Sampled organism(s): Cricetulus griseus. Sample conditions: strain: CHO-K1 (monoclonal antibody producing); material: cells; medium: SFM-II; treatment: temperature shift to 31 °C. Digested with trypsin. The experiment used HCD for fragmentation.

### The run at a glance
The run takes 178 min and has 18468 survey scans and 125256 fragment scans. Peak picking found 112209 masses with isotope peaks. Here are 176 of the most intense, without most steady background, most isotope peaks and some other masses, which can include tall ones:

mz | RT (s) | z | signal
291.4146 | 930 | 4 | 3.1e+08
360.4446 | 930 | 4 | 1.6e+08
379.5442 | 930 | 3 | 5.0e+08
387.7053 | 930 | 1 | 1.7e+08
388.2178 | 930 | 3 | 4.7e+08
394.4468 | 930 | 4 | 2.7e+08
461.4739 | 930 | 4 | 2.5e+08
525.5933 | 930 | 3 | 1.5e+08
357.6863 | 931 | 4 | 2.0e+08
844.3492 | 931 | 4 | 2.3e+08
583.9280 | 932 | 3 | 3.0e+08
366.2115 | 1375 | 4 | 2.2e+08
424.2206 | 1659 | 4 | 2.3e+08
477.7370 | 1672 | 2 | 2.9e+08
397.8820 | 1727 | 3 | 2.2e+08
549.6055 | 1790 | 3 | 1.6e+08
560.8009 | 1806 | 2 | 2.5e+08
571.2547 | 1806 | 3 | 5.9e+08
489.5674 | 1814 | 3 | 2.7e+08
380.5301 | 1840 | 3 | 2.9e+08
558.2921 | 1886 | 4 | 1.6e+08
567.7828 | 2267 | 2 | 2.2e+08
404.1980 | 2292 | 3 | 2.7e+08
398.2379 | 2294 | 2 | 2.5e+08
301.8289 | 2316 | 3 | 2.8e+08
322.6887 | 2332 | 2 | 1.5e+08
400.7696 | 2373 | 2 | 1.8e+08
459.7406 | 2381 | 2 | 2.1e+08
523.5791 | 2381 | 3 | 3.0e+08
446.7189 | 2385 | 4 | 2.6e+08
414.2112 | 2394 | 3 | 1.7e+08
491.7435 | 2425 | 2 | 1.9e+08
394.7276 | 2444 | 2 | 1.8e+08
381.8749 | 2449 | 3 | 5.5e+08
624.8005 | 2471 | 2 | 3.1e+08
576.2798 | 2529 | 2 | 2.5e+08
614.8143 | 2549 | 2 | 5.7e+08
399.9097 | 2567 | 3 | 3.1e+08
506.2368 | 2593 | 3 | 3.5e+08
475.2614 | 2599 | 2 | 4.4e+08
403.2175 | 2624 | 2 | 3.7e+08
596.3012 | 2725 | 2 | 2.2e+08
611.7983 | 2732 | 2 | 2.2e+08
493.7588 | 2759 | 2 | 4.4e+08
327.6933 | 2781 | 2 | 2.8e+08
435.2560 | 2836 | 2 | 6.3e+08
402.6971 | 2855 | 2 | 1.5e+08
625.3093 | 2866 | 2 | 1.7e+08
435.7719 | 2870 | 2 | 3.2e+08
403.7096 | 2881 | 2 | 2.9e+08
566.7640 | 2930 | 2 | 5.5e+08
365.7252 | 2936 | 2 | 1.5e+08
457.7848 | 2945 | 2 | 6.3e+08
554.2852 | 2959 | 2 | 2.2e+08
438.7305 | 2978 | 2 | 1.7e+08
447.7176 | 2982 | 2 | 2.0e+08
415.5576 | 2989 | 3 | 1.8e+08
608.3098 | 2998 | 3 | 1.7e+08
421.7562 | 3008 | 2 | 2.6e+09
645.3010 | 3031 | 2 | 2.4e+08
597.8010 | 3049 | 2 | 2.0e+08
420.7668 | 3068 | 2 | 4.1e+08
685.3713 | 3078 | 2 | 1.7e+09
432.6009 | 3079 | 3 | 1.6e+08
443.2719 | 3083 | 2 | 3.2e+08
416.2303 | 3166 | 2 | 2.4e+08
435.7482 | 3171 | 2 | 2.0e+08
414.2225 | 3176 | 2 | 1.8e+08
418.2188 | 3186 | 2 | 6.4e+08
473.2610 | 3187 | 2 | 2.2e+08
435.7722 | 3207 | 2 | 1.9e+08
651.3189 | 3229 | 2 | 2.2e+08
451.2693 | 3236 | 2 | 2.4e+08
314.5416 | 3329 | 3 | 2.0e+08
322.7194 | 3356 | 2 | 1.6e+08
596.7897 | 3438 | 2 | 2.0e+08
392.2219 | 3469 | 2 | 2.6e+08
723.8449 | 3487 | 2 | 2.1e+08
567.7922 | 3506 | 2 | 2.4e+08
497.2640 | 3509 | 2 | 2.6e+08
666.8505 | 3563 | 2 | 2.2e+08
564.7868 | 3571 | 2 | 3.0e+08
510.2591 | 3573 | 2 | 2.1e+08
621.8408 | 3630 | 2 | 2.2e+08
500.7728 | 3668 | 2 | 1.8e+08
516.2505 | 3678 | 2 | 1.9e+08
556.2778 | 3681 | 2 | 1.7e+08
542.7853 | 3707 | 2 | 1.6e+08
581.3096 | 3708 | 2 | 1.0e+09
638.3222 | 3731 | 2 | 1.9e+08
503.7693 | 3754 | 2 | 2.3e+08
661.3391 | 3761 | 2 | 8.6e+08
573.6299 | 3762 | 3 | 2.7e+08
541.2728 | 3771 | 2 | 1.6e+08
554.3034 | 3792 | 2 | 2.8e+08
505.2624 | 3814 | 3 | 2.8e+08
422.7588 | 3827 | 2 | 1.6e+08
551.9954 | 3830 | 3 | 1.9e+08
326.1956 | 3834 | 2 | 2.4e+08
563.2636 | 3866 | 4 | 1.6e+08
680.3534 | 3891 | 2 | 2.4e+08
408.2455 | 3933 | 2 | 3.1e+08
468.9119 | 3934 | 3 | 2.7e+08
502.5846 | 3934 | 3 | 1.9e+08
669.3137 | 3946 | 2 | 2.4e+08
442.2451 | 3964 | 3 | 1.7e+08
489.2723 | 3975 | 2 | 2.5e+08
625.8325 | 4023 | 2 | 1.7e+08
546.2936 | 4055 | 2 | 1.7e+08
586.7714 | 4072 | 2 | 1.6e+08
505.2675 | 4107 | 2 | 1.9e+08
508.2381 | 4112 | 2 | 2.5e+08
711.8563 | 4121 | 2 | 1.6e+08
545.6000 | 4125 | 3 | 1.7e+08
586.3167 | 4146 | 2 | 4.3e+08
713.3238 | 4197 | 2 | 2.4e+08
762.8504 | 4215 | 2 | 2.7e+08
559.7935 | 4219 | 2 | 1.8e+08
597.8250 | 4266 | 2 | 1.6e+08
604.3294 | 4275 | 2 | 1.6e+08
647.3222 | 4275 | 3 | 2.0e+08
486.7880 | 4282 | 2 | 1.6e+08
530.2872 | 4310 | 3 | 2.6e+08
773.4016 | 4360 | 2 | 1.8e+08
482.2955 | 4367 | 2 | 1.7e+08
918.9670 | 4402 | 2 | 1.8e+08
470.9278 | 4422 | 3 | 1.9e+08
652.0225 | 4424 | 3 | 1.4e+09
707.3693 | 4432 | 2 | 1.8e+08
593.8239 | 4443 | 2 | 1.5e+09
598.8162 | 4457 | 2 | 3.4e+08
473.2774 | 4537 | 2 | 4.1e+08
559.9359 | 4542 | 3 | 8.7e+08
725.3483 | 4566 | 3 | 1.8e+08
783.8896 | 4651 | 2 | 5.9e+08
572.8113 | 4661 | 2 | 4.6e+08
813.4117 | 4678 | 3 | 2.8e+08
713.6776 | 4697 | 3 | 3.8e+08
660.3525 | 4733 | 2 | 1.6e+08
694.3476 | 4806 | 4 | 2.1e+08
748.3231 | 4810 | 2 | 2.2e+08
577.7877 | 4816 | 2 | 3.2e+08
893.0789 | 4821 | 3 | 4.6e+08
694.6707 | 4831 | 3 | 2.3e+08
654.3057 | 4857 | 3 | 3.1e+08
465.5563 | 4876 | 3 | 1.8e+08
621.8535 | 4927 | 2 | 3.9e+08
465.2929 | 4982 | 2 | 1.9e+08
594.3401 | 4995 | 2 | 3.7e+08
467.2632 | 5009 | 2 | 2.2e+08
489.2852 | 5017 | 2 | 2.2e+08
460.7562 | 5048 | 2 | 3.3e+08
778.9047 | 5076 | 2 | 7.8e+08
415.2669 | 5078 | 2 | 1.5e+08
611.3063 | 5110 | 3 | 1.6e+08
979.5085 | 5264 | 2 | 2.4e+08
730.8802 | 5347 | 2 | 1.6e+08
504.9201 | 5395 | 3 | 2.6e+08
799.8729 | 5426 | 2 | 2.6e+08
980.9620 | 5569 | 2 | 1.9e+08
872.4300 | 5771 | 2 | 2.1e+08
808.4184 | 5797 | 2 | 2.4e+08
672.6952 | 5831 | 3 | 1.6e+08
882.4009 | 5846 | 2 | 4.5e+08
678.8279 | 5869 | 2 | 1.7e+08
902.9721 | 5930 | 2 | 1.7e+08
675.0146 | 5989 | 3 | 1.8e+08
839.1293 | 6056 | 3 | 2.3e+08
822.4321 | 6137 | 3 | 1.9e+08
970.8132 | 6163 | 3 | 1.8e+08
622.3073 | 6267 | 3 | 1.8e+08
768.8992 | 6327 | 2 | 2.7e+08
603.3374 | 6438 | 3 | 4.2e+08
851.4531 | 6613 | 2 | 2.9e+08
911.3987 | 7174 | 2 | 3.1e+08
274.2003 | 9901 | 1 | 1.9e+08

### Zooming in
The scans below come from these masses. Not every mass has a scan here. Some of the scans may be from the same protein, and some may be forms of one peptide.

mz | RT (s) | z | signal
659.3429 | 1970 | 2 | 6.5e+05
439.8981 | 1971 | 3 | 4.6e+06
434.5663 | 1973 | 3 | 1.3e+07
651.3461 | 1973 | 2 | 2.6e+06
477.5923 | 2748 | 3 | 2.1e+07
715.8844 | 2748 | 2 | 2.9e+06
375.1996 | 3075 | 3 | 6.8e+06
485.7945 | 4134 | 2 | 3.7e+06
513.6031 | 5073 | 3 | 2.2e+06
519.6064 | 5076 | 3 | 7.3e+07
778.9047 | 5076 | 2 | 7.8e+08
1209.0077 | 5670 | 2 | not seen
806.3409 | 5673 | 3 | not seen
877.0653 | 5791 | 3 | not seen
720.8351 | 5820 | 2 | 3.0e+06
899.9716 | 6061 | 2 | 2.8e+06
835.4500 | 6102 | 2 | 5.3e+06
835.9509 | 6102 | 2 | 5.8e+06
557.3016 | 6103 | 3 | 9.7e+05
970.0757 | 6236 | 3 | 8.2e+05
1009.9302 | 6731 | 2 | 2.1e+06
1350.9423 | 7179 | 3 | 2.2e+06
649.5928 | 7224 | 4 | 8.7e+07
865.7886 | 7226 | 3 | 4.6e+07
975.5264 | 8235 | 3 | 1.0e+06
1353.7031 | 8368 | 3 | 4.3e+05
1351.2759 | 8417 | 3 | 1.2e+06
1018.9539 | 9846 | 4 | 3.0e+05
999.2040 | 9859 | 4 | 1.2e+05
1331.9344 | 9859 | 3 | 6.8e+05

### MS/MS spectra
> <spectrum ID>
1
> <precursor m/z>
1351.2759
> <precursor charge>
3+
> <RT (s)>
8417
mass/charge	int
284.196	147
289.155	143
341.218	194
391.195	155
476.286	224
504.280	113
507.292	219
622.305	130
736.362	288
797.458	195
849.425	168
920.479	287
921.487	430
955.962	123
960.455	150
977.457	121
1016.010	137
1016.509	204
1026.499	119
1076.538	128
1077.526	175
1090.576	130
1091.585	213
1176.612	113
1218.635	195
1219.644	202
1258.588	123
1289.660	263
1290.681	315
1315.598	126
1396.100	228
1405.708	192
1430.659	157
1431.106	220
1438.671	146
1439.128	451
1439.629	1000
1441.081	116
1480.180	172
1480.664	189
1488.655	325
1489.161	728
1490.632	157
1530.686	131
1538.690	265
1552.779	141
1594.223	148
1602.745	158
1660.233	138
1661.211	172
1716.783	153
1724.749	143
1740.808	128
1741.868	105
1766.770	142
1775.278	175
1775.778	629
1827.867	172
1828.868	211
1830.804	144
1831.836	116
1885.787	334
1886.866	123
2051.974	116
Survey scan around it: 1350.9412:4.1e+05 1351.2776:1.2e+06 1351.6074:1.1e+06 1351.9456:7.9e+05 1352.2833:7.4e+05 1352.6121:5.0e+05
Proposed sequence: GILGYTEDQVVSC(cam)DFNSDSHSSTFDAGAGIALN(deam)DNFVK
Match confidence: 40%
From: Glyceraldehyde-3-phosphate dehydrogenase (GAPDH, P17244), if the peptide is right
Matched peaks: b3+ at 284.196, b4+ at 341.218, b5+ at 504.280, y4+ at 507.292, y8+ at 921.487, b9-NH3+ at 960.455, b9+ at 977.457, y20++ at 1026.499, b10+ at 1076.538, y10+ at 1091.585, y12+ at 1219.644, y13+ at 1290.681, y25++ at 1315.598, y14+ at 1405.708, y27++ at 1439.128, y27++ isotope at 1439.629, y28++ at 1488.655, y28++ isotope at 1489.161, y15+ at 1552.779, y18+ at 1827.867, y18+ isotope at 1828.868, y20+ at 2051.974

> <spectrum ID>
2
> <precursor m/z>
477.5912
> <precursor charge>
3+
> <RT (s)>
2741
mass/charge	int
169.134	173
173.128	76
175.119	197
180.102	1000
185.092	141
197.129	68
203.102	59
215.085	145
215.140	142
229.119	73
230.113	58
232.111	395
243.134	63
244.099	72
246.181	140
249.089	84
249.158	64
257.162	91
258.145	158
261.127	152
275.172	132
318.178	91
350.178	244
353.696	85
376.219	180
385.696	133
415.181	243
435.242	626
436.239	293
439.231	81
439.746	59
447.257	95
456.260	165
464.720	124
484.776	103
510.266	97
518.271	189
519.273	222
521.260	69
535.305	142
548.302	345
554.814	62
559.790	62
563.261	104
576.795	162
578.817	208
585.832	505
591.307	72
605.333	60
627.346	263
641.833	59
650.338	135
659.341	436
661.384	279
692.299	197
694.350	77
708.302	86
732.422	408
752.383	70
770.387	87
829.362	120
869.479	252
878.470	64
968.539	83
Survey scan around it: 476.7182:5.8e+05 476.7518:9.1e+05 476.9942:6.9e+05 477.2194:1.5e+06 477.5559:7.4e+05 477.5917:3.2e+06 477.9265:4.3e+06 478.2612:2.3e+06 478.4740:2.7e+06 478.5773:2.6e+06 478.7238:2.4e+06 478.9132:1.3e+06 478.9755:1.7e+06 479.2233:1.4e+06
Proposed sequence: LM(ox)TTVHAITATQK
Match confidence: 99%
From: Glyceraldehyde-3-phosphate dehydrogenase (GAPDH, P17244)
Matched peaks: y3-NH3++ at 180.102, internal-TT-H2O at 185.092, b2-CH4SO+ at 197.129, internal-TT at 203.102, internal-IT at 215.140, internal-TQ at 230.113, internal-M(ox)T at 249.089, y2-H2O+ at 257.162, y2-NH3+ at 258.145, b2+ at 261.127, y2+ at 275.172, b6++ at 350.178, y3+ at 376.219, b7++ at 385.696, y8++ at 435.242, internal-TTVH at 439.231, y4+ at 447.257, prec-CH4SO+++ at 456.260, y9++ at 484.776, b10-H2O++ at 519.273, y10++ at 535.305, y5+ at 548.302, y11++ at 585.832, y12-CH4SO++ at 627.346, y12-H2O++ at 650.338, y12++ at 659.341, y6+ at 661.384, y7+ at 732.422, b7-H2O+ at 752.383, b7+ at 770.387, y8+ at 869.479, y9+ at 968.539

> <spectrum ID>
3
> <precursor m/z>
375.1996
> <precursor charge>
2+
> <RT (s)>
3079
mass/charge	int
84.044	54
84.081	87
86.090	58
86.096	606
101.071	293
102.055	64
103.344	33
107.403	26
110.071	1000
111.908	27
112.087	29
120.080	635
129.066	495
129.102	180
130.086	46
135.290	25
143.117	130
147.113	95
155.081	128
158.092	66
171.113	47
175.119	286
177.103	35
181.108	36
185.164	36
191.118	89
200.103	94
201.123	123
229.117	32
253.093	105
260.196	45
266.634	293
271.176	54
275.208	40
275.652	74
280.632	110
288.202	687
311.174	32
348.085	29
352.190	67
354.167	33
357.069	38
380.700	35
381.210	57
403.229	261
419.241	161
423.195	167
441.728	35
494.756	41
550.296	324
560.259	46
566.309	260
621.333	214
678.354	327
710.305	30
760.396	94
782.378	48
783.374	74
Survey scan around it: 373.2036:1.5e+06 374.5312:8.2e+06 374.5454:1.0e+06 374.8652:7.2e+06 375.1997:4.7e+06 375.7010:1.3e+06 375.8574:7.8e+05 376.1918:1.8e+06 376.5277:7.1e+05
Proposed sequence: AGAFDLR
Match confidence: 99%
From: Delta-aminolevulinic acid dehydratase (Alad, G3HHZ9)
Matched peaks: imm L/I at 86.096, a2+ at 101.071, imm R-NH3 at 112.087, imm F at 120.080, b2+ at 129.066, y1-NH3+ at 158.092, y1+ at 175.119, b3+ at 200.103, internal-DL-CO at 201.123, internal-DL at 229.117, y2-NH3+ at 271.176, y4++ at 275.652, y2+ at 288.202, y5++ at 311.174, y3+ at 403.229, y4+ at 550.296, y5+ at 621.333, y6+ at 678.354
Another precursor seems to contribute: HDLGHFMLR, 3+, precursor 375.86. Ions: b2+ at 253.093, y3+ at 419.241, b4+ at 423.195, b5+ at 560.259, y4+ at 566.309, y6+ at 760.396

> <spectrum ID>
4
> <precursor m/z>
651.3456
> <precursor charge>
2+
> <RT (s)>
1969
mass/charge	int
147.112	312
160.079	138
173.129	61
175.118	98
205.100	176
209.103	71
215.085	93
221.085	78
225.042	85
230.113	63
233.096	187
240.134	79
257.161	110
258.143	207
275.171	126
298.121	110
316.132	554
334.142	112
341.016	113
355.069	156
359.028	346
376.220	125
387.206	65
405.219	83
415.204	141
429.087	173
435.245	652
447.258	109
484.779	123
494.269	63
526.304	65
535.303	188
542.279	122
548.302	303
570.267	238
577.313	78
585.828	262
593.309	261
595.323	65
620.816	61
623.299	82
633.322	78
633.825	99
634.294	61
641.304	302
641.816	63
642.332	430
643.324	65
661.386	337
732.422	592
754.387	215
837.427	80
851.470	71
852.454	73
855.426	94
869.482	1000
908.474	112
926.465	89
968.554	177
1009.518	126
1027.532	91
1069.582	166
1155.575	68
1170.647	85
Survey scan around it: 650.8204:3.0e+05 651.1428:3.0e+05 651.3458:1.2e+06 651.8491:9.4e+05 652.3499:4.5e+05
Relative to scan 2, this peptide measures about 129.08 Da lighter. Shared peaks include that scan's y6+, y7+, y8+, y8++, y9+, y9++, y10++ and y11++. Shifted by that mass: scan 2's b7+ to 641.304 (b6+ here).
Proposed sequence: MTTVHAITATQK
Match confidence: 99%
From: Glyceraldehyde-3-phosphate dehydrogenase (GAPDH, P17244)
Matched peaks: y1+ at 147.112, a2+ at 205.100, internal-HA at 209.103, b2-H2O+ at 215.085, internal-TQ at 230.113, b2+ at 233.096, y2-H2O+ at 257.161, y2-NH3+ at 258.143, y2+ at 275.171, b3-H2O+ at 316.132, b3+ at 334.142, y3+ at 376.220, b4-H2O+ at 415.204, y8++ at 435.245, y4+ at 447.258, y9++ at 484.779, y10-H2O++ at 526.304, y10++ at 535.303, a5+ at 542.279, y5+ at 548.302, b5+ at 570.267, y11-NH3++ at 577.313, y11++ at 585.828, b6-H2O+ at 623.299, b6+ at 641.304, prec-H2O++ at 642.332, y6+ at 661.386, y7+ at 732.422, b7+ at 754.387, b8-H2O+ at 837.427, y8-H2O+ at 851.470, y8-NH3+ at 852.454, b8+ at 855.426, y8+ at 869.482, b9-H2O+ at 908.474, b9+ at 926.465, y9+ at 968.554, b10-H2O+ at 1009.518, b10+ at 1027.532, y10+ at 1069.582, b11+ at 1155.575, y11+ at 1170.647

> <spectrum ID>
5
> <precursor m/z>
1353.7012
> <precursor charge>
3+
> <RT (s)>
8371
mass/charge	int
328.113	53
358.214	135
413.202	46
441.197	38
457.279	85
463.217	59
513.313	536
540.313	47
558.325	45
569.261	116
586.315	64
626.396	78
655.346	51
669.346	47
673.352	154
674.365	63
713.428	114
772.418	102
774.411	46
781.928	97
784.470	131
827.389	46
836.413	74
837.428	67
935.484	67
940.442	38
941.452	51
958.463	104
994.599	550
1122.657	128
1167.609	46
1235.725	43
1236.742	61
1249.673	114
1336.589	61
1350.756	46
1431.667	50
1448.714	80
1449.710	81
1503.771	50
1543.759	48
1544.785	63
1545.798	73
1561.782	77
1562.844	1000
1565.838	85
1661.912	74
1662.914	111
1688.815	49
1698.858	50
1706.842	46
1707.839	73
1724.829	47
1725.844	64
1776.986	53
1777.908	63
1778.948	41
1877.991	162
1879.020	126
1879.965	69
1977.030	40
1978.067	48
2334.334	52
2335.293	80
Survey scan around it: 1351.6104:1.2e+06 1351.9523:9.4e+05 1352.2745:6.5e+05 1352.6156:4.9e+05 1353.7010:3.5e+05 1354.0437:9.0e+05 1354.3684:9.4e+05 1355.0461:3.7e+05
Proposed sequence: TWQTSASTISASNLIYPIFVTDVPDDIQPIASLPGIAR selected as M+1
Match confidence: 85%
From: Delta-aminolevulinic acid dehydratase (Alad, G3HHZ9)
Matched peaks: internal-PDD at 328.113, internal-PIF at 358.214, internal-TDVP at 413.202, internal-PDDI at 441.197, internal-PIFV at 457.279, internal-FVTD at 463.217, y5+ at 513.313, internal-PIFVT at 558.325, y6+ at 626.396, internal-PIFVTD at 673.352, y7+ at 713.428, y15++ at 781.928, y8+ at 784.470, b9-H2O+ at 958.463, y10+ at 994.599, y11+ at 1122.657, y13+ at 1350.756, b14-NH3+ at 1431.667, b15-H2O+ at 1543.759, b15+ at 1561.782, y15+ at 1562.844, y16+ at 1661.912, y16+ isotope at 1662.914, b16-H2O+ at 1706.842, b16-H2O+ isotope at 1707.839, b16+ at 1724.829, b16+ isotope at 1725.844, y18+ at 1877.991

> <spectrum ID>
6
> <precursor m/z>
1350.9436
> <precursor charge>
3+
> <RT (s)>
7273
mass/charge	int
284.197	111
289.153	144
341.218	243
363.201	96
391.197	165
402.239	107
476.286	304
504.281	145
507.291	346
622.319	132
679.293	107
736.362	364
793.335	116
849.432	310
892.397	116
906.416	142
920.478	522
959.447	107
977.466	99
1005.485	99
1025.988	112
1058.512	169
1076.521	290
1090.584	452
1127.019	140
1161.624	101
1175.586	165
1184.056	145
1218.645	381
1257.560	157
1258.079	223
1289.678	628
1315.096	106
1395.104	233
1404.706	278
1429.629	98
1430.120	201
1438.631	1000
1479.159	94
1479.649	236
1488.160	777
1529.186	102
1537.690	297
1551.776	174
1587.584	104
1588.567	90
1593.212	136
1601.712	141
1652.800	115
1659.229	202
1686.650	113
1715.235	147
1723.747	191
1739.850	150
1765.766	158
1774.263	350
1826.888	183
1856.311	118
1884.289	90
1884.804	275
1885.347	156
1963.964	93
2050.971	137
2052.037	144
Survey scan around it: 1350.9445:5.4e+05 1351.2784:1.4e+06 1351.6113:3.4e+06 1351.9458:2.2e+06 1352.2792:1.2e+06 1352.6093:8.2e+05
Proposed sequence: GILGYTEDQVVSC(cam)DFNSDSHSSTFDAGAGIALNDNFVK
Match confidence: 99%
From: Glyceraldehyde-3-phosphate dehydrogenase (GAPDH, P17244)
Matched peaks: b3+ at 284.197, b4+ at 341.218, a5+ at 476.286, b5+ at 504.281, y4+ at 507.291, y5+ at 622.319, y6+ at 736.362, y7+ at 849.432, y8+ at 920.478, b9-H2O+ at 959.447, b9+ at 977.466, y20++ at 1025.988, b10-H2O+ at 1058.512, b10+ at 1076.521, y10+ at 1090.584, y22++ at 1127.019, y11+ at 1161.624, b11+ at 1175.586, y23++ at 1184.056, y12+ at 1218.645, y24++ at 1257.560, y13+ at 1289.678, y25++ at 1315.096, y26++ at 1395.104, y14+ at 1404.706, y27-H2O++ at 1429.629, y27-NH3++ at 1430.120, y27++ at 1438.631, y28-H2O++ at 1479.159, y28-NH3++ at 1479.649, y28++ at 1488.160, y29-NH3++ at 1529.186, b14+ at 1537.690, y15+ at 1551.776, b31++ at 1601.712, y16+ at 1652.800, y31++ at 1659.229, b33++ at 1715.235, y32++ at 1723.747, y17+ at 1739.850, y33-NH3++ at 1765.766, y33++ at 1774.263, y18+ at 1826.888, y35++ at 1884.289, y35++ isotope at 1884.804, y19+ at 1963.964, y20+ at 2050.971

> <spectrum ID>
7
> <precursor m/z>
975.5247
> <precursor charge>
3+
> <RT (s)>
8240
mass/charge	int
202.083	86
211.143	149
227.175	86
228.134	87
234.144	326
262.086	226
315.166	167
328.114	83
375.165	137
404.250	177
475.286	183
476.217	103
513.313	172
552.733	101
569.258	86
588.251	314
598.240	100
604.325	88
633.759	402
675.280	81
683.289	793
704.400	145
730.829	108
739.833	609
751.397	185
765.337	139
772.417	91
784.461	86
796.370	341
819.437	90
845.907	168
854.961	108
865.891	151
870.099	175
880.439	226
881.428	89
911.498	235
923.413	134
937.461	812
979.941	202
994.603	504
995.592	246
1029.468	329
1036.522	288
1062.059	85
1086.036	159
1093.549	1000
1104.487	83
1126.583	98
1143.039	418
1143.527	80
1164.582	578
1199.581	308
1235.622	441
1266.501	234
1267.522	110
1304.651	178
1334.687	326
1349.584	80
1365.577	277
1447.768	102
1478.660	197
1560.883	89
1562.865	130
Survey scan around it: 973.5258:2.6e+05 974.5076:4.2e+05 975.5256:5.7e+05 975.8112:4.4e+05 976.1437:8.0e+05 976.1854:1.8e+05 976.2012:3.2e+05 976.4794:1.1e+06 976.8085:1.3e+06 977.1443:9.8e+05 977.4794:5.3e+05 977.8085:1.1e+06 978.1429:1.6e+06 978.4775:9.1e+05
Proposed sequence: SNLIYPIFVTDVPDDIQPIASLPGIAR
Match confidence: 50%
From: Delta-aminolevulinic acid dehydratase (Alad, G3HHZ9), if the peptide is right
Matched peaks: b2+ at 202.083, b3+ at 315.166, y5+ at 513.313, y8+ at 784.461, y10+ at 994.603, y15+ at 1562.865

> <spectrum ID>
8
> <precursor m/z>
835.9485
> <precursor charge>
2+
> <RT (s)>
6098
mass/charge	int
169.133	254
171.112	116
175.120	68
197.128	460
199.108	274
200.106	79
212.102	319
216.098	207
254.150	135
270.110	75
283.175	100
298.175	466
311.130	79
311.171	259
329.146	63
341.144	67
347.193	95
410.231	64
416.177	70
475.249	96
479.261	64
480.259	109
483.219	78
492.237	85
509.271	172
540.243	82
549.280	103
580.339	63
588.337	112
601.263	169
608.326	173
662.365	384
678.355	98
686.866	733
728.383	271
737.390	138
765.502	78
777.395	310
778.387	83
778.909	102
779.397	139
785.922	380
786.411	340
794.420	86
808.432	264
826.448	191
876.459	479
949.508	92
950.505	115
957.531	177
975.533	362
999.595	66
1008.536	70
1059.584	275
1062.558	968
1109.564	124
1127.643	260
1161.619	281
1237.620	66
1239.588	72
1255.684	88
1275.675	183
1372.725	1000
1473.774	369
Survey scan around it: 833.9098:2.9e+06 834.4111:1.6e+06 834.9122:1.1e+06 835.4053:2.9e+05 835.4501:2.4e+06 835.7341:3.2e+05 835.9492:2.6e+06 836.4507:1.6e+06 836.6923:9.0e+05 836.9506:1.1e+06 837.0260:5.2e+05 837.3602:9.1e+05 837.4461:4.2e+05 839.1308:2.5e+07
Proposed sequence: VPTPDVSVVDLTC(cam)RL
Match confidence: 90%
From: Glyceraldehyde-3-phosphate dehydrogenase (GAPDH, P17244) (or a close relative)
Matched peaks: a2+ at 169.133, b2+ at 197.128, b3+ at 298.175, y8-H2O++ at 479.261, y4+ at 549.280, y5+ at 662.365, y6+ at 777.395, y14++ at 786.411, y7+ at 876.459, y8+ at 975.533, y9+ at 1062.558, y10+ at 1161.619

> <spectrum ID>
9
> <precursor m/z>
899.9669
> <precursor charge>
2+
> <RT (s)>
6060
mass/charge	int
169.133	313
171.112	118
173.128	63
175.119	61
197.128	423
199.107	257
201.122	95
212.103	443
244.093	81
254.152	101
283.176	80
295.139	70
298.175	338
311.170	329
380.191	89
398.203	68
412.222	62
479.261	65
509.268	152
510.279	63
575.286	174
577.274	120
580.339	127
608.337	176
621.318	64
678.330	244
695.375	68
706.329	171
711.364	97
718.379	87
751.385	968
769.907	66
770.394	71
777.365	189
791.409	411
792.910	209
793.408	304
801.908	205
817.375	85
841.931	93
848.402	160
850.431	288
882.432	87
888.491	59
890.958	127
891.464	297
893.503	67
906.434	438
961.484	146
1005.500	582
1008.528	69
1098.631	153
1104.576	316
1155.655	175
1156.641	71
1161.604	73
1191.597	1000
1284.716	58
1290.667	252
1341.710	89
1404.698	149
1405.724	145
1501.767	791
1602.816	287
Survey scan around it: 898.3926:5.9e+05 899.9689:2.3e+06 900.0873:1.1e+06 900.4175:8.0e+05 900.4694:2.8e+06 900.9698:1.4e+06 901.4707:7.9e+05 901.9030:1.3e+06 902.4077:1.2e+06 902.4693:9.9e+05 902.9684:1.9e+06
Proposed sequence: VPTPNVSVVDLTC(cam)RLE
Match confidence: 99%
From: Glyceraldehyde-3-phosphate dehydrogenase (GAPDH, P17244)
Matched peaks: a2+ at 169.133, internal-PT-CO at 171.112, b2+ at 197.128, internal-PT at 199.107, internal-PN at 212.103, b3+ at 298.175, internal-PNV at 311.170, internal-PNVS at 398.203, b5+ at 509.268, y4+ at 577.274, a6+ at 580.339, b6+ at 608.337, y5+ at 678.330, b7+ at 695.375, y13++ at 751.385, b14++ at 769.907, y6+ at 791.409, y14-H2O++ at 792.910, y14-NH3++ at 793.408, y14++ at 801.908, y15-NH3++ at 841.931, y15++ at 850.431, prec-H2O++ at 890.958, prec-NH3++ at 891.464, b9+ at 893.503, y7+ at 906.434, y8+ at 1005.500, b10+ at 1008.528, y9+ at 1104.576, y10+ at 1191.597, y11+ at 1290.667, y12+ at 1404.698, y13+ at 1501.767, y14+ at 1602.816

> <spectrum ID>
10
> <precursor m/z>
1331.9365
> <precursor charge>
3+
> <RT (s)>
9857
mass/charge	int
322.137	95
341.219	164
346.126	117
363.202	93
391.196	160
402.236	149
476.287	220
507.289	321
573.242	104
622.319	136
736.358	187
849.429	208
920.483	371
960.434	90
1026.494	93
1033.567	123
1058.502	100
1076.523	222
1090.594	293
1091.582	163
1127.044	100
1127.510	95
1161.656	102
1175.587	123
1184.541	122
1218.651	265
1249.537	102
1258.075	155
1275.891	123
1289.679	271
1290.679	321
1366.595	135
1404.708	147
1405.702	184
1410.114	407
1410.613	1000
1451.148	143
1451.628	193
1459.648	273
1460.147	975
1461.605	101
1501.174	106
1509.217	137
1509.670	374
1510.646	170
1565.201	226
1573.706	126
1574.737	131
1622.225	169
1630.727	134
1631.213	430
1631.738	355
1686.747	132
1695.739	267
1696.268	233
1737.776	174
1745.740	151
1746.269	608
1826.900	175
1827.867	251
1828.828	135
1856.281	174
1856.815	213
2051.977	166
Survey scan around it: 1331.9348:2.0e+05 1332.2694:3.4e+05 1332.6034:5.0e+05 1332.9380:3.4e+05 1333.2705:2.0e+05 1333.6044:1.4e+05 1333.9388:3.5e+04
Against scan 6, the neutral mass is about 57.02 Da lighter. The peaks in common include scan 6's y5+, y6+, y8+, y10+, y12+, y13+, y14+ and y18+. Shifted by that mass, divided by the ion's charge: that scan's b33++ to 1686.747, y26++ to 1366.595, y27++ to 1410.114, y28++ to 1459.648, y31++ to 1630.727.
Proposed sequence: GILGYTEDQVVSCDFNSDSHSSTFDAGAGIALNDNFVK
Match confidence: 90%
From: Glyceraldehyde-3-phosphate dehydrogenase (GAPDH, P17244)
Matched peaks: internal-GYT at 322.137, b4+ at 341.219, internal-TED at 346.126, y4+ at 507.289, y5+ at 622.319, y6+ at 736.358, y8+ at 920.483, b9-NH3+ at 960.434, y9+ at 1033.567, b10-H2O+ at 1058.502, b10+ at 1076.523, y10+ at 1090.594, b11+ at 1175.587, y12+ at 1218.651, y13+ at 1289.679, y13+ isotope at 1290.679, y26++ at 1366.595, y14+ at 1404.708, y14+ isotope at 1405.702, y27++ at 1410.114, y27++ isotope at 1410.613, y28-NH3++ at 1451.148, y28++ at 1459.648, y31-NH3++ at 1622.225, y31++ at 1630.727, b33++ at 1686.747, y18+ at 1826.900, b17+ at 1828.828

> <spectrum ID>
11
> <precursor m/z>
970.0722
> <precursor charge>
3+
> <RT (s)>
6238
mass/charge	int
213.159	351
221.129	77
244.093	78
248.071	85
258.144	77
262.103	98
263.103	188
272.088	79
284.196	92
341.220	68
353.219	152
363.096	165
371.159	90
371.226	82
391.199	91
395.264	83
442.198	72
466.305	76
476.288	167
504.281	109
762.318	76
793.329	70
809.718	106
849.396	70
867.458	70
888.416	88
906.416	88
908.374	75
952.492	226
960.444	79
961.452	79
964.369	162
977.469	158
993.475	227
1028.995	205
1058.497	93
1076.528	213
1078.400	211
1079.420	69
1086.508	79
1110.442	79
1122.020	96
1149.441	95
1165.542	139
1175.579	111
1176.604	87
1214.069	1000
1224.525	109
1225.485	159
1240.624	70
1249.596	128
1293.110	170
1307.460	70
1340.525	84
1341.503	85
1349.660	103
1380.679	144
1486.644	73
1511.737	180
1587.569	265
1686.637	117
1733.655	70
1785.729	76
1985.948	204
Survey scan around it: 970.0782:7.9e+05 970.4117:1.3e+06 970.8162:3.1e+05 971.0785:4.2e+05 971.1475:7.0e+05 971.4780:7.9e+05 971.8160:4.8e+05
Against scan 10, this peptide measures about 1085.59 Da lighter. Shared peaks include that scan's b4+, b10+ and b11+.
Proposed sequence: GILGYTEDQVVSC(cam)DFNSDSHSSTFDAG
Match confidence: 90%
From: Glyceraldehyde-3-phosphate dehydrogenase (GAPDH, P17244)
Matched peaks: y3-H2O+ at 244.093, y3+ at 262.103, b3+ at 284.196, b4+ at 341.220, a5+ at 476.288, b5+ at 504.281, b8+ at 849.396, y9+ at 908.374, b9-NH3+ at 960.444, b9-NH3+ isotope at 961.452, b9+ at 977.469, b10-H2O+ at 1058.497, b10+ at 1076.528, y20-NH3++ at 1079.420, y11+ at 1110.442, b11+ at 1175.579, y16+ at 1733.655

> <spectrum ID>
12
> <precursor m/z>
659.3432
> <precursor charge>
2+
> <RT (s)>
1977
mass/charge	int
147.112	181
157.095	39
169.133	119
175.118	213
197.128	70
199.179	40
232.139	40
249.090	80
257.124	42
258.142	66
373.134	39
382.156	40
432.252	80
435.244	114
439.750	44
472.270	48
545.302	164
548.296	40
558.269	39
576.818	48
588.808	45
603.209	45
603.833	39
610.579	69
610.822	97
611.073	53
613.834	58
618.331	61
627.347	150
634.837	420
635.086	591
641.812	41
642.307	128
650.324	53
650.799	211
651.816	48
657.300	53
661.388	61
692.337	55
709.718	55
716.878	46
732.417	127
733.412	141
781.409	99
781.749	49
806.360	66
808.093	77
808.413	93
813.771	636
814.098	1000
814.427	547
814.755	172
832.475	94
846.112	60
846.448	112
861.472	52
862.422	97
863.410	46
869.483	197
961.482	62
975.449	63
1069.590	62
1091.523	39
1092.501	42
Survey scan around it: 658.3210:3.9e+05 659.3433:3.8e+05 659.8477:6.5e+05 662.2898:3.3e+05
Against scan 4, the neutral mass is about 16.00 Da heavier. Shared peaks include that scan's y1+, y5+, y6+, y7+, y8+, y8++ and y10+. Shifted by that mass: scan 4's b2+ to 249.090, b6+ to 657.300.
Proposed sequence: M(ox)TTVHAITATQK
Match confidence: 90%
From: Glyceraldehyde-3-phosphate dehydrogenase (GAPDH, P17244)
Matched peaks: y1+ at 147.112, b2+ at 249.090, y2-NH3+ at 258.142, y8++ at 435.244, y5+ at 548.296, y11-H2O++ at 576.818, prec-CH4SO++ at 627.347, b6+ at 657.300, y6+ at 661.388, y7+ at 732.417, y8+ at 869.483, y10+ at 1069.590

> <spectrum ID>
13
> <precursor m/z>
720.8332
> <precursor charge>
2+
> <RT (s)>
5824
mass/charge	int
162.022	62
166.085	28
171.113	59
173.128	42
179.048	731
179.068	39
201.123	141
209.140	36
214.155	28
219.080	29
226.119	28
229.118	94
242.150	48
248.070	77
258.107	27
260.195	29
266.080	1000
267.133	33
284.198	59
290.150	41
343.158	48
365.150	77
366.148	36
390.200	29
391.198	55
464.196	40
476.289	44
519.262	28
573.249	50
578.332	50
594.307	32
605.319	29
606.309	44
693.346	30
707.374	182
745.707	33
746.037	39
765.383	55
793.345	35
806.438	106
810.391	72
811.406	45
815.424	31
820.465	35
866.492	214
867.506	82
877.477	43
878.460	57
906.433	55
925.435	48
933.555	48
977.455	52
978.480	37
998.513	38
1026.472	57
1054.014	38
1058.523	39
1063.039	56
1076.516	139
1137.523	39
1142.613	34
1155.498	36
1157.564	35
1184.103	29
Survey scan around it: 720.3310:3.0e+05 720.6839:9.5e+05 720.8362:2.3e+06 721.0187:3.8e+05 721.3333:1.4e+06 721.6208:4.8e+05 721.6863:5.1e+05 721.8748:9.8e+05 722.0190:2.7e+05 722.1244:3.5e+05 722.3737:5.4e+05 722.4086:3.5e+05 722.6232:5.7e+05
Against scan 11, this peptide measures about 1467.54 Da lighter. Shared peaks include that scan's b3+, b9+ and b10+.
Proposed sequence: GILGYTEDQVVSC(cam)
Match confidence: 99%
From: Glyceraldehyde-3-phosphate dehydrogenase (GAPDH, P17244)
Matched peaks: b2+ at 171.113, y1+ at 179.048, y2-H2O+ at 248.070, y2+ at 266.080, b3+ at 284.198, internal-DQV at 343.158, y3+ at 365.150, b6+ at 605.319, b9+ at 977.455, b10-H2O+ at 1058.523, b10+ at 1076.516, b11-H2O+ at 1157.564

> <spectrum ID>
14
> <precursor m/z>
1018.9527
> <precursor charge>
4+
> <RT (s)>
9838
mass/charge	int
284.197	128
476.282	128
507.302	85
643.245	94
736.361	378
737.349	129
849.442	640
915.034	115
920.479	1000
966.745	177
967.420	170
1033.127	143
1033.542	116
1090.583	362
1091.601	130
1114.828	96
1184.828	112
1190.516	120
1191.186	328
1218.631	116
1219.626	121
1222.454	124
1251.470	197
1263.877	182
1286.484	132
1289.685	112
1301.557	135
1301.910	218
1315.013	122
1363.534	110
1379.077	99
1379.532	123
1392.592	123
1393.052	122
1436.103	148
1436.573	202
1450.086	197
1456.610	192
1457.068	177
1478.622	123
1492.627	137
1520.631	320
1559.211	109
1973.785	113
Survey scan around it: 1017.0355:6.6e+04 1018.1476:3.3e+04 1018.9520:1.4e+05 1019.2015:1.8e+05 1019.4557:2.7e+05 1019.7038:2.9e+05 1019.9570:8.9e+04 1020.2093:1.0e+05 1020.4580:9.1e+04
Proposed sequence: GILGYTEDQVVSC(cam)DFNSDSHSSTFDAGAGIALNDNFVK with a sodium ion in place of a proton (+21.982 Da) (unlocalised)
Match confidence: 40%
From: Glyceraldehyde-3-phosphate dehydrogenase (GAPDH, P17244), if the peptide is right
Matched peaks: b3+ at 284.197, y4+ at 507.302, y6+ at 736.361, y7+ at 849.442, y8+ at 920.479, y10+ at 1090.583, y33+++ at 1190.516, y12+ at 1218.631, y12+ isotope at 1219.626, y35+++ at 1263.877, y13+ at 1289.685, y36+++ at 1301.557, b25++ at 1392.592, b27++ at 1456.610, b29++ at 1520.631

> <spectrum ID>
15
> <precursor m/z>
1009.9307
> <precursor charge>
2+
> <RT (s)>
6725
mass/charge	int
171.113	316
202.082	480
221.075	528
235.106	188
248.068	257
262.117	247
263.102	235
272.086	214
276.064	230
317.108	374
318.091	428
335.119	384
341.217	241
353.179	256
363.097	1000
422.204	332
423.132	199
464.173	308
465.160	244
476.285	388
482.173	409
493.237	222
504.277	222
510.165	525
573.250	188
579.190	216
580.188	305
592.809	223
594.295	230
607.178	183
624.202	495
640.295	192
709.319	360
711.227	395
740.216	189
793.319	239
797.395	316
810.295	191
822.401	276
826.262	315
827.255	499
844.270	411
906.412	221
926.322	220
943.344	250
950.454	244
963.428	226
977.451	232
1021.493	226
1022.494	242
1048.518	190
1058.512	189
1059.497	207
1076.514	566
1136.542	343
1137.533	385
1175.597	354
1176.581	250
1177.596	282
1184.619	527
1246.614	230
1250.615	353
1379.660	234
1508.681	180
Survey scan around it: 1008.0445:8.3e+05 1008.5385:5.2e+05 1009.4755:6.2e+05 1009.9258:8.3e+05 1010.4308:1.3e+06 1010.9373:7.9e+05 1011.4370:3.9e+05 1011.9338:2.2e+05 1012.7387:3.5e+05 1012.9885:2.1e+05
Relative to scan 13, the neutral mass is about 578.19 Da heavier. Recurring here: that scan's b2+, b9+ and b10+. Moved by the same mass: that scan's y2+ to 844.270 (y7+ here), y3+ to 943.344 (y8+ here).
Proposed sequence: GILGYTEDQVVSC(cam)DFNSD
Match confidence: 90%
From: Glyceraldehyde-3-phosphate dehydrogenase (GAPDH, P17244)
Matched peaks: b2+ at 171.113, y2+ at 221.075, y3-H2O+ at 317.108, y3-NH3+ at 318.091, y3+ at 335.119, b4+ at 341.217, internal-SC(cam)D at 363.097, internal-C(cam)DF at 423.132, y4-H2O+ at 464.173, y4-NH3+ at 465.160, a5+ at 476.285, b5+ at 504.277, internal-SC(cam)DF at 510.165, y5-NH3+ at 580.188, y6-NH3+ at 740.216, y7-H2O+ at 826.262, y7-NH3+ at 827.255, y7+ at 844.270, y8-NH3+ at 926.322, y8+ at 943.344, b9+ at 977.451, b10-H2O+ at 1058.512, b10-NH3+ at 1059.497, b10+ at 1076.514, b11+ at 1175.597

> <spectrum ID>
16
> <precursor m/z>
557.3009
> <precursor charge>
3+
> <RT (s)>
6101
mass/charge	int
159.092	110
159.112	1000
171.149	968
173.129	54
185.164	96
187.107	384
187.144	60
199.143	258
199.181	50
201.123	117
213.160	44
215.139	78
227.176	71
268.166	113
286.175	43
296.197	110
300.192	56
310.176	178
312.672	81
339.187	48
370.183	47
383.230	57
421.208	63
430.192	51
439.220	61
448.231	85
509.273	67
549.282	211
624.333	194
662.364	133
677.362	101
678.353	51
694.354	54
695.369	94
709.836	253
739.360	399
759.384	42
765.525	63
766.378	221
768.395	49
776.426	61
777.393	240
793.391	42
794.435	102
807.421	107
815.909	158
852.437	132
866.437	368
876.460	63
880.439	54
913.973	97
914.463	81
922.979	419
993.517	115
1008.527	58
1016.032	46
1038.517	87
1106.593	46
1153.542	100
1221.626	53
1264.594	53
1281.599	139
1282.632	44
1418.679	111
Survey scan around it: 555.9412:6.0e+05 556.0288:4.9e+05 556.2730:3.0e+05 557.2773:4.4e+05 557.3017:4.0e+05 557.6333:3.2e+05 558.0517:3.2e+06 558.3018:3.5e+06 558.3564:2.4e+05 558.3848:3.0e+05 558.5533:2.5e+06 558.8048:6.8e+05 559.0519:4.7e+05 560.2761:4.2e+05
Compared with scan 9, the neutral mass is about 129.04 Da lighter. Shared peaks include that scan's b5+, b7+ and b10+. Moved by the same mass: scan 9's y4+ to 448.231 (y3+ here), y5+ to 549.282 (y4+ here), y6+ to 662.364 (y5+ here), y7+ to 777.393 (y6+ here), y8+ to 876.460 (y7+ here).
Proposed sequence: VPTPNVSVVDLTC(cam)RL
Match confidence: 90%
From: Glyceraldehyde-3-phosphate dehydrogenase (GAPDH, P17244)
Matched peaks: y3+ at 448.231, b5+ at 509.273, y4+ at 549.282, y5+ at 662.364, b7-H2O+ at 677.362, b7-NH3+ at 678.353, b7+ at 695.369, y6-H2O+ at 759.384, b8-H2O+ at 776.426, y6+ at 777.393, b8+ at 794.435, y7+ at 876.460, b10+ at 1008.527

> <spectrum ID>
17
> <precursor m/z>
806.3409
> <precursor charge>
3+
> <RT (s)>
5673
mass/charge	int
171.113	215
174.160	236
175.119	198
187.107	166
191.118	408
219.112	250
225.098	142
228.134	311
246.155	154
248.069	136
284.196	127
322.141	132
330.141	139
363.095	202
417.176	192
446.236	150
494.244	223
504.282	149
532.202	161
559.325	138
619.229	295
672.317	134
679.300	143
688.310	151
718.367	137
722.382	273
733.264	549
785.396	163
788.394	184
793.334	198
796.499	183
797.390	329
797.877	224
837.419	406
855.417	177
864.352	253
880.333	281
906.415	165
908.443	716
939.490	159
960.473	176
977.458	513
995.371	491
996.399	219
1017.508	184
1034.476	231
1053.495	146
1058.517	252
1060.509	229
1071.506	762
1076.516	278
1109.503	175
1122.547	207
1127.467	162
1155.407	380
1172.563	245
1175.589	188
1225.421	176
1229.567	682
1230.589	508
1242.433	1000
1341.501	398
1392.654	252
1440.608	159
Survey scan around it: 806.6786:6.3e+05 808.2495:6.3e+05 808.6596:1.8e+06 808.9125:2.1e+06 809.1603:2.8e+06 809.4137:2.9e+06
Relative to scan 15, the neutral mass is about 398.15 Da heavier. The peaks in common include that scan's b2+, b5+, b9+, b10+ and b11+. Moved by the same mass: that scan's y2+ to 619.229 (y6+ here), y3+ to 733.264 (y7+ here), y7+ to 1242.433 (y11+ here), y8+ to 1341.501 (y12+ here).
Proposed sequence: GILGYTEDQVVSC(cam)DFNSDSHSS
Match confidence: 99%
From: Glyceraldehyde-3-phosphate dehydrogenase (GAPDH, P17244)
Matched peaks: b2+ at 171.113, b3+ at 284.196, internal-GYT at 322.141, y3+ at 330.141, internal-SC(cam)D at 363.095, y4+ at 417.176, b5+ at 504.282, y5+ at 532.202, y6+ at 619.229, y7+ at 733.264, y8+ at 880.333, b9+ at 977.458, y9+ at 995.371, b10-H2O+ at 1058.517, b10+ at 1076.516, y10+ at 1155.407, b11+ at 1175.589, y11-NH3+ at 1225.421, y11+ at 1242.433, y12+ at 1341.501

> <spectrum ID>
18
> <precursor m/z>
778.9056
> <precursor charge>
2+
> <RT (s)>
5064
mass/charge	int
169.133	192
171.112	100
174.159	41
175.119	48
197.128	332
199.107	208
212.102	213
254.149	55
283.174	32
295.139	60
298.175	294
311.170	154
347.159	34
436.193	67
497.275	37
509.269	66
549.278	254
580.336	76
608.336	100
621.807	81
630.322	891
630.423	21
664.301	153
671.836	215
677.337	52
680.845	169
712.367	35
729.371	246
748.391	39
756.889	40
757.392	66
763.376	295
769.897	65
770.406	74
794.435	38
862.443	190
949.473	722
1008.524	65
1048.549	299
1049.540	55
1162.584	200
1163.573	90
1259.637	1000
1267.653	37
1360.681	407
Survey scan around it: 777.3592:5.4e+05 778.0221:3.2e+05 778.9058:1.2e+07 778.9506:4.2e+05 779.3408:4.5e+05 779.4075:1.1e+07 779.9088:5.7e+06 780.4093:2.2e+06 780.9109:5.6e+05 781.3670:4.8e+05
Against scan 16, this peptide measures about 113.08 Da lighter. Shared peaks include scan 16's b5+, b8+ and b10+. Shifted by that mass: that scan's y4+ to 436.193 (y3+ here), y5+ to 549.278 (y4+ here), y6+ to 664.301 (y5+ here), y7+ to 763.376 (y6+ here).
Proposed sequence: VPTPNVSVVDLTC(cam)R
Match confidence: 99%
From: Glyceraldehyde-3-phosphate dehydrogenase (GAPDH, P17244)
Matched peaks: a2+ at 169.133, internal-PT-CO at 171.112, y1+ at 175.119, b2+ at 197.128, internal-PT at 199.107, internal-PN at 212.102, b3+ at 298.175, internal-PNV at 311.170, y3+ at 436.193, b5+ at 509.269, y4+ at 549.278, b6+ at 608.336, y11-NH3++ at 621.807, y11++ at 630.322, y5+ at 664.301, y12-H2O++ at 671.836, y12++ at 680.845, y13++ at 729.371, y6+ at 763.376, prec-H2O++ at 769.897, b8+ at 794.435, y7+ at 862.443, y8+ at 949.473, b10+ at 1008.524, y9+ at 1048.549, y10+ at 1162.584, y11+ at 1259.637, y12+ at 1360.681

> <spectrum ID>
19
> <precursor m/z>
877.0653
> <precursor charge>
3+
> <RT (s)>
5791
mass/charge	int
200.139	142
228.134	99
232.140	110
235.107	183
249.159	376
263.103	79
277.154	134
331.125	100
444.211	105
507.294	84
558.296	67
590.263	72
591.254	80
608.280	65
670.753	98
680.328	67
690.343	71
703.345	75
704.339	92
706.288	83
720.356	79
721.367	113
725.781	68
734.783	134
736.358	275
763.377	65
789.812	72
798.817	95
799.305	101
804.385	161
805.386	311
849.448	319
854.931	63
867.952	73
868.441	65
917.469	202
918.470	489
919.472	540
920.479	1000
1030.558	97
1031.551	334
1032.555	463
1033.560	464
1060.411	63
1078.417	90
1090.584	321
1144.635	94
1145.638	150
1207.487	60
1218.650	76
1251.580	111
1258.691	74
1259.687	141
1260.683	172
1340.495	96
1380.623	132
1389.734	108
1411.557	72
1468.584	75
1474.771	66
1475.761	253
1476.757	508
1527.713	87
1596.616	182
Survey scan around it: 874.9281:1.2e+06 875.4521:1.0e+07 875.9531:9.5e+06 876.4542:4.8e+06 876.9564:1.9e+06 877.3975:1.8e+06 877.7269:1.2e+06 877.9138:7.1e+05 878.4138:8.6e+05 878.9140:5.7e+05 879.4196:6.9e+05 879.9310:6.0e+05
Compared with scan 10, the neutral mass is about 1364.61 Da lighter. Shared peaks include scan 10's y4+, y6+, y8+, y9+, y10+ and y12+.
Proposed sequence: DFNSDSHSSTFDAGAGIALNDNFVK
Match confidence: 90%
From: Glyceraldehyde-3-phosphate dehydrogenase (GAPDH, P17244)
Matched peaks: a2+ at 235.107, b2+ at 263.103, y4+ at 507.294, b12++ at 670.753, b14-H2O++ at 725.781, b14++ at 734.783, y6+ at 736.358, b16-H2O++ at 789.812, b16++ at 798.817, y7+ at 849.448, y8+ at 920.479, y9+ at 1033.560, b10-H2O+ at 1060.411, b10+ at 1078.417, y10+ at 1090.584, b11-H2O+ at 1207.487, y12+ at 1218.650, b12+ at 1340.495, b13+ at 1411.557, b14+ at 1468.584, b16+ at 1596.616

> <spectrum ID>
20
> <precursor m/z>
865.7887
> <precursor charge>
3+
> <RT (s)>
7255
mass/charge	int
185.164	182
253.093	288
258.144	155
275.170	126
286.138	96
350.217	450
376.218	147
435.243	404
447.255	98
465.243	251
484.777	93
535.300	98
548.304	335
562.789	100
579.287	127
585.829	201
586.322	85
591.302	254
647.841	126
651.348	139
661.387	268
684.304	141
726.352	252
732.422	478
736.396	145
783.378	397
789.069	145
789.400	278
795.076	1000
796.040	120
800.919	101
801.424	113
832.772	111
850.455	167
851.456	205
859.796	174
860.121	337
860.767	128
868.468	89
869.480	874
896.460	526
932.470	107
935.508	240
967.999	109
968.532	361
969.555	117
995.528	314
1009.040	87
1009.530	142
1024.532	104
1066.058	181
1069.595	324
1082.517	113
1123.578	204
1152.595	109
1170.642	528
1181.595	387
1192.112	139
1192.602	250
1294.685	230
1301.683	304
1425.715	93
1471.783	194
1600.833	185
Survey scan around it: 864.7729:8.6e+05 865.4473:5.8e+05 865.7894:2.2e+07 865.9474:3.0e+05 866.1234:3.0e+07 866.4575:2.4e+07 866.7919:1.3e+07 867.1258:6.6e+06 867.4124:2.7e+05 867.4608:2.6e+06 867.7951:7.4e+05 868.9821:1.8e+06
Against scan 4, the neutral mass is about 1293.67 Da heavier. Shared peaks include that scan's y7+, y8+, y8++, y9++, y10+, y10++, y11+ and y11++.
Proposed sequence: VIHDNFGIVEGLMTTVHAITATQK
Match confidence: 99%
From: Glyceraldehyde-3-phosphate dehydrogenase (GAPDH, P17244)
Matched peaks: a2+ at 185.164, internal-HD at 253.093, y2-NH3+ at 258.144, y2+ at 275.170, internal-VEG at 286.138, b3+ at 350.217, y3+ at 376.218, y8++ at 435.243, y4+ at 447.255, b4+ at 465.243, y9++ at 484.777, y10++ at 535.300, y5+ at 548.304, b10++ at 562.789, b5+ at 579.287, y11++ at 585.829, b11++ at 591.302, b12++ at 647.841, y12++ at 651.348, y6+ at 661.387, b6+ at 726.352, y7+ at 732.422, y14++ at 736.396, b7+ at 783.378, y22+++ at 795.076, y15++ at 800.919, y15++ isotope at 801.424, y23+++ at 832.772, y16++ at 850.455, prec-H2O+++ at 859.796, prec-NH3+++ at 860.121, a8+ at 868.468, y8+ at 869.480, b8+ at 896.460, b17++ at 932.470, y18++ at 935.508, b18++ at 967.999, b9+ at 995.528, y19++ at 1009.040, b19++ at 1024.532, y20++ at 1066.058, y10+ at 1069.595, y21++ at 1123.578, b22-NH3++ at 1152.595, y11+ at 1170.642, b11+ at 1181.595, y22++ at 1192.112, b12+ at 1294.685, y12+ at 1301.683, b13+ at 1425.715, y14+ at 1471.783, y15+ at 1600.833

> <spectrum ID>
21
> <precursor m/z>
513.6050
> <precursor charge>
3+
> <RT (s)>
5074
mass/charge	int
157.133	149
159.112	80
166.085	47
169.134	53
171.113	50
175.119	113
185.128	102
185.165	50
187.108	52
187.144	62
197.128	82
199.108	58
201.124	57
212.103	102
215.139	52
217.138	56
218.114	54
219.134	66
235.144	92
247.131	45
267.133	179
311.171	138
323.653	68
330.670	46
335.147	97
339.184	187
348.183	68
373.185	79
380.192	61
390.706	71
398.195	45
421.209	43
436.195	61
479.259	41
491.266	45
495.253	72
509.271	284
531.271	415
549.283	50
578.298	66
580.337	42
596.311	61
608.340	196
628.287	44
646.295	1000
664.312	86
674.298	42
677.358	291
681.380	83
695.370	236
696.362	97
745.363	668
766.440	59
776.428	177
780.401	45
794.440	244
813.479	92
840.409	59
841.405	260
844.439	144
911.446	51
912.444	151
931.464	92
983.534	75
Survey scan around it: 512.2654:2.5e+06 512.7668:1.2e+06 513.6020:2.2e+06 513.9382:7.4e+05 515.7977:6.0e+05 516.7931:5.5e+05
Relative to scan 18, this peptide measures about 18.00 Da lighter. Recurring here: that scan's b2+, b5+, b6+, b8+, y1+, y3+ and y4+. Moved by the same mass: scan 18's y5+ to 646.295, y6+ to 745.363, y7+ to 844.439, y8+ to 931.464.
Proposed sequence: VPTPNVSVVD(-h2o)LTC(cam)R
Match confidence: 65%
Alternatives: VPTPNVSVVDLT(-h2o)C(cam)R [20%]
Localization is not certain.
From: Glyceraldehyde-3-phosphate dehydrogenase (GAPDH, P17244)
Matched peaks (top candidate): internal-VS-CO at 159.112, a2+ at 169.134, internal-PT-CO at 171.113, y1+ at 175.119, internal-VS at 187.108, internal-LT-CO at 187.144, b2+ at 197.128, internal-PT at 199.108, internal-PN at 212.103, internal-LT at 215.139, internal-PNV at 311.171, y5++ at 323.653, y2+ at 335.147, y6++ at 373.185, y3+ at 436.195, b5+ at 509.271, y4-H2O+ at 531.271, y4+ at 549.283, b6+ at 608.340, y5-H2O+ at 628.287, y5+ at 646.295, b7-H2O+ at 677.358, b7+ at 695.370, y6+ at 745.363, a8+ at 766.440, b8-H2O+ at 776.428, b8+ at 794.440, y7+ at 844.439, y8+ at 931.464

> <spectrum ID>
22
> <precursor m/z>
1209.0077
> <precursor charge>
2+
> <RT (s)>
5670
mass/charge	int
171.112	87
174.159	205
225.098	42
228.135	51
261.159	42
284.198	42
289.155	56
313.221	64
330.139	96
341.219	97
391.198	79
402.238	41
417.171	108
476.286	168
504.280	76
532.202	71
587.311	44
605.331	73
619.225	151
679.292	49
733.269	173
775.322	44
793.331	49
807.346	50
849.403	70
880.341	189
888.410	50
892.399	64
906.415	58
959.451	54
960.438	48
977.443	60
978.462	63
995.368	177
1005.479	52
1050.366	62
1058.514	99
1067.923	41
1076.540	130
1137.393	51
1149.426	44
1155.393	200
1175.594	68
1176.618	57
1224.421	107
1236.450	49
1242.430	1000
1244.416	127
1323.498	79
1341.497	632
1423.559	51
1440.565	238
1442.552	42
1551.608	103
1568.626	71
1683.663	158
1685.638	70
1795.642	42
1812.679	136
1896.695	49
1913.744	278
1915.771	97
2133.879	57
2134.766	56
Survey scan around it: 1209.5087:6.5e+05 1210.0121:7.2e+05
Same neutral mass as scan 17, in a different charge state and at about the same time. Recurring here: scan 17's y5+, y6+, y7+, y8+, y9+, y10+, y11+ and y12+.
Proposed sequence: GILGYTEDQVVSC(cam)DFNSDSHSS
Match confidence: 99%
From: Glyceraldehyde-3-phosphate dehydrogenase (GAPDH, P17244)
Matched peaks: b2+ at 171.112, internal-SH at 225.098, internal-QV at 228.135, b3+ at 284.198, a4+ at 313.221, y3+ at 330.139, b4+ at 341.219, y4+ at 417.171, a5+ at 476.286, b5+ at 504.280, y5+ at 532.202, b6-H2O+ at 587.311, b6+ at 605.331, y6+ at 619.225, y7+ at 733.269, b8+ at 849.403, y8+ at 880.341, b9-H2O+ at 959.451, b9-NH3+ at 960.438, b9+ at 977.443, y9+ at 995.368, b10-H2O+ at 1058.514, b10+ at 1076.540, y10-H2O+ at 1137.393, y10+ at 1155.393, b11+ at 1175.594, y11-H2O+ at 1224.421, y11+ at 1242.430, y12-H2O+ at 1323.498, y12+ at 1341.497, y13-NH3+ at 1423.559, y13+ at 1440.565, y14-NH3+ at 1551.608, y14+ at 1568.626, y15+ at 1683.663, y16-NH3+ at 1795.642, y16+ at 1812.679, y17-NH3+ at 1896.695, y17+ at 1913.744

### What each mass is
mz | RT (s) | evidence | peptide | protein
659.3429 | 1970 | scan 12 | M(ox)TTVHAITATQK | GAPDH
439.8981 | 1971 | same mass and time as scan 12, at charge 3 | M(ox)TTVHAITATQK | GAPDH
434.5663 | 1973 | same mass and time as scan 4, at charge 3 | MTTVHAITATQK | GAPDH
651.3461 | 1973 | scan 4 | MTTVHAITATQK | GAPDH
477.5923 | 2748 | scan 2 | LM(ox)TTVHAITATQK | GAPDH
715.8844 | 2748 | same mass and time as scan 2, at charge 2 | LM(ox)TTVHAITATQK | GAPDH
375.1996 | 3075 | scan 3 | AGAFDLR | Alad
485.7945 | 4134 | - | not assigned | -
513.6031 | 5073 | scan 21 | VPTPNVSVVD(-h2o)LTC(cam)R (site uncertain) | GAPDH
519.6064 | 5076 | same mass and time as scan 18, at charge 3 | VPTPNVSVVDLTC(cam)R | GAPDH
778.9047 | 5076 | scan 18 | VPTPNVSVVDLTC(cam)R | GAPDH
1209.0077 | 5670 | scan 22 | GILGYTEDQVVSC(cam)DFNSDSHSS | GAPDH
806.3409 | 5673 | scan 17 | GILGYTEDQVVSC(cam)DFNSDSHSS | GAPDH
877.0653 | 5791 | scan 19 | DFNSDSHSSTFDAGAGIALNDNFVK | GAPDH
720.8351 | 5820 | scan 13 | GILGYTEDQVVSC(cam) | GAPDH
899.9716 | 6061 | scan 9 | VPTPNVSVVDLTC(cam)RLE | GAPDH
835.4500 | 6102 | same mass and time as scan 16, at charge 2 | VPTPNVSVVDLTC(cam)RL | GAPDH
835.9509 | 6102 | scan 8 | VPTPDVSVVDLTC(cam)RL | GAPDH (or a close relative)
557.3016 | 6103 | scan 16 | VPTPNVSVVDLTC(cam)RL | GAPDH
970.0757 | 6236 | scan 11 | GILGYTEDQVVSC(cam)DFNSDSHSSTFDAG | GAPDH
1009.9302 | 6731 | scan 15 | GILGYTEDQVVSC(cam)DFNSD | GAPDH
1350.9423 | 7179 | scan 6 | GILGYTEDQVVSC(cam)DFNSDSHSSTFDAGAGIALNDNFVK | GAPDH
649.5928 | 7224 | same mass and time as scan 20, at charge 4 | VIHDNFGIVEGLMTTVHAITATQK | GAPDH
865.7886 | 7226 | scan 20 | VIHDNFGIVEGLMTTVHAITATQK | GAPDH
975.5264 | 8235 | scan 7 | SNLIYPIFVTDVPDDIQPIASLPGIAR (uncertain) | Alad, if the peptide is right
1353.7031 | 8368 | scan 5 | TWQTSASTISASNLIYPIFVTDVPDDIQPIASLPGIAR selected as M+1 | Alad
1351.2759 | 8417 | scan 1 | GILGYTEDQVVSC(cam)DFNSDSHSSTFDAGAGIALN(deam)DNFVK (only a guess) | GAPDH, if the peptide is right
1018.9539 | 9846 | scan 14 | GILGYTEDQVVSC(cam)DFNSDSHSSTFDAGAGIALNDNFVK with a sodium ion in place of a proton (+21.982 Da); the site is not settled (only a guess) | GAPDH, if the peptide is right
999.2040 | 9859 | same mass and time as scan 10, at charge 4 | GILGYTEDQVVSCDFNSDSHSSTFDAGAGIALNDNFVK | GAPDH
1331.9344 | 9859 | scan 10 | GILGYTEDQVVSCDFNSDSHSSTFDAGAGIALNDNFVK | GAPDH

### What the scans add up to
- Scans 2, 4, 6, 8, 9, 10, 11, 12, 13, 15, 16, 17, 18, 19, 20, 21 and 22: 13 peptides of Glyceraldehyde-3-phosphate dehydrogenase (GAPDH, P17244). These scans cover residues 161-184, 233-248 and 270-307 of its 333 residues. 1 of the peptides could also come from a close relative. Scans 1 and 14 may belong here too.
- Scans 3 and 5: 2 peptides of Delta-aminolevulinic acid dehydratase (Alad, G3HHZ9). These scans cover residues 18-55 and 291-297 of its 330 residues. Scan 7 may belong here too.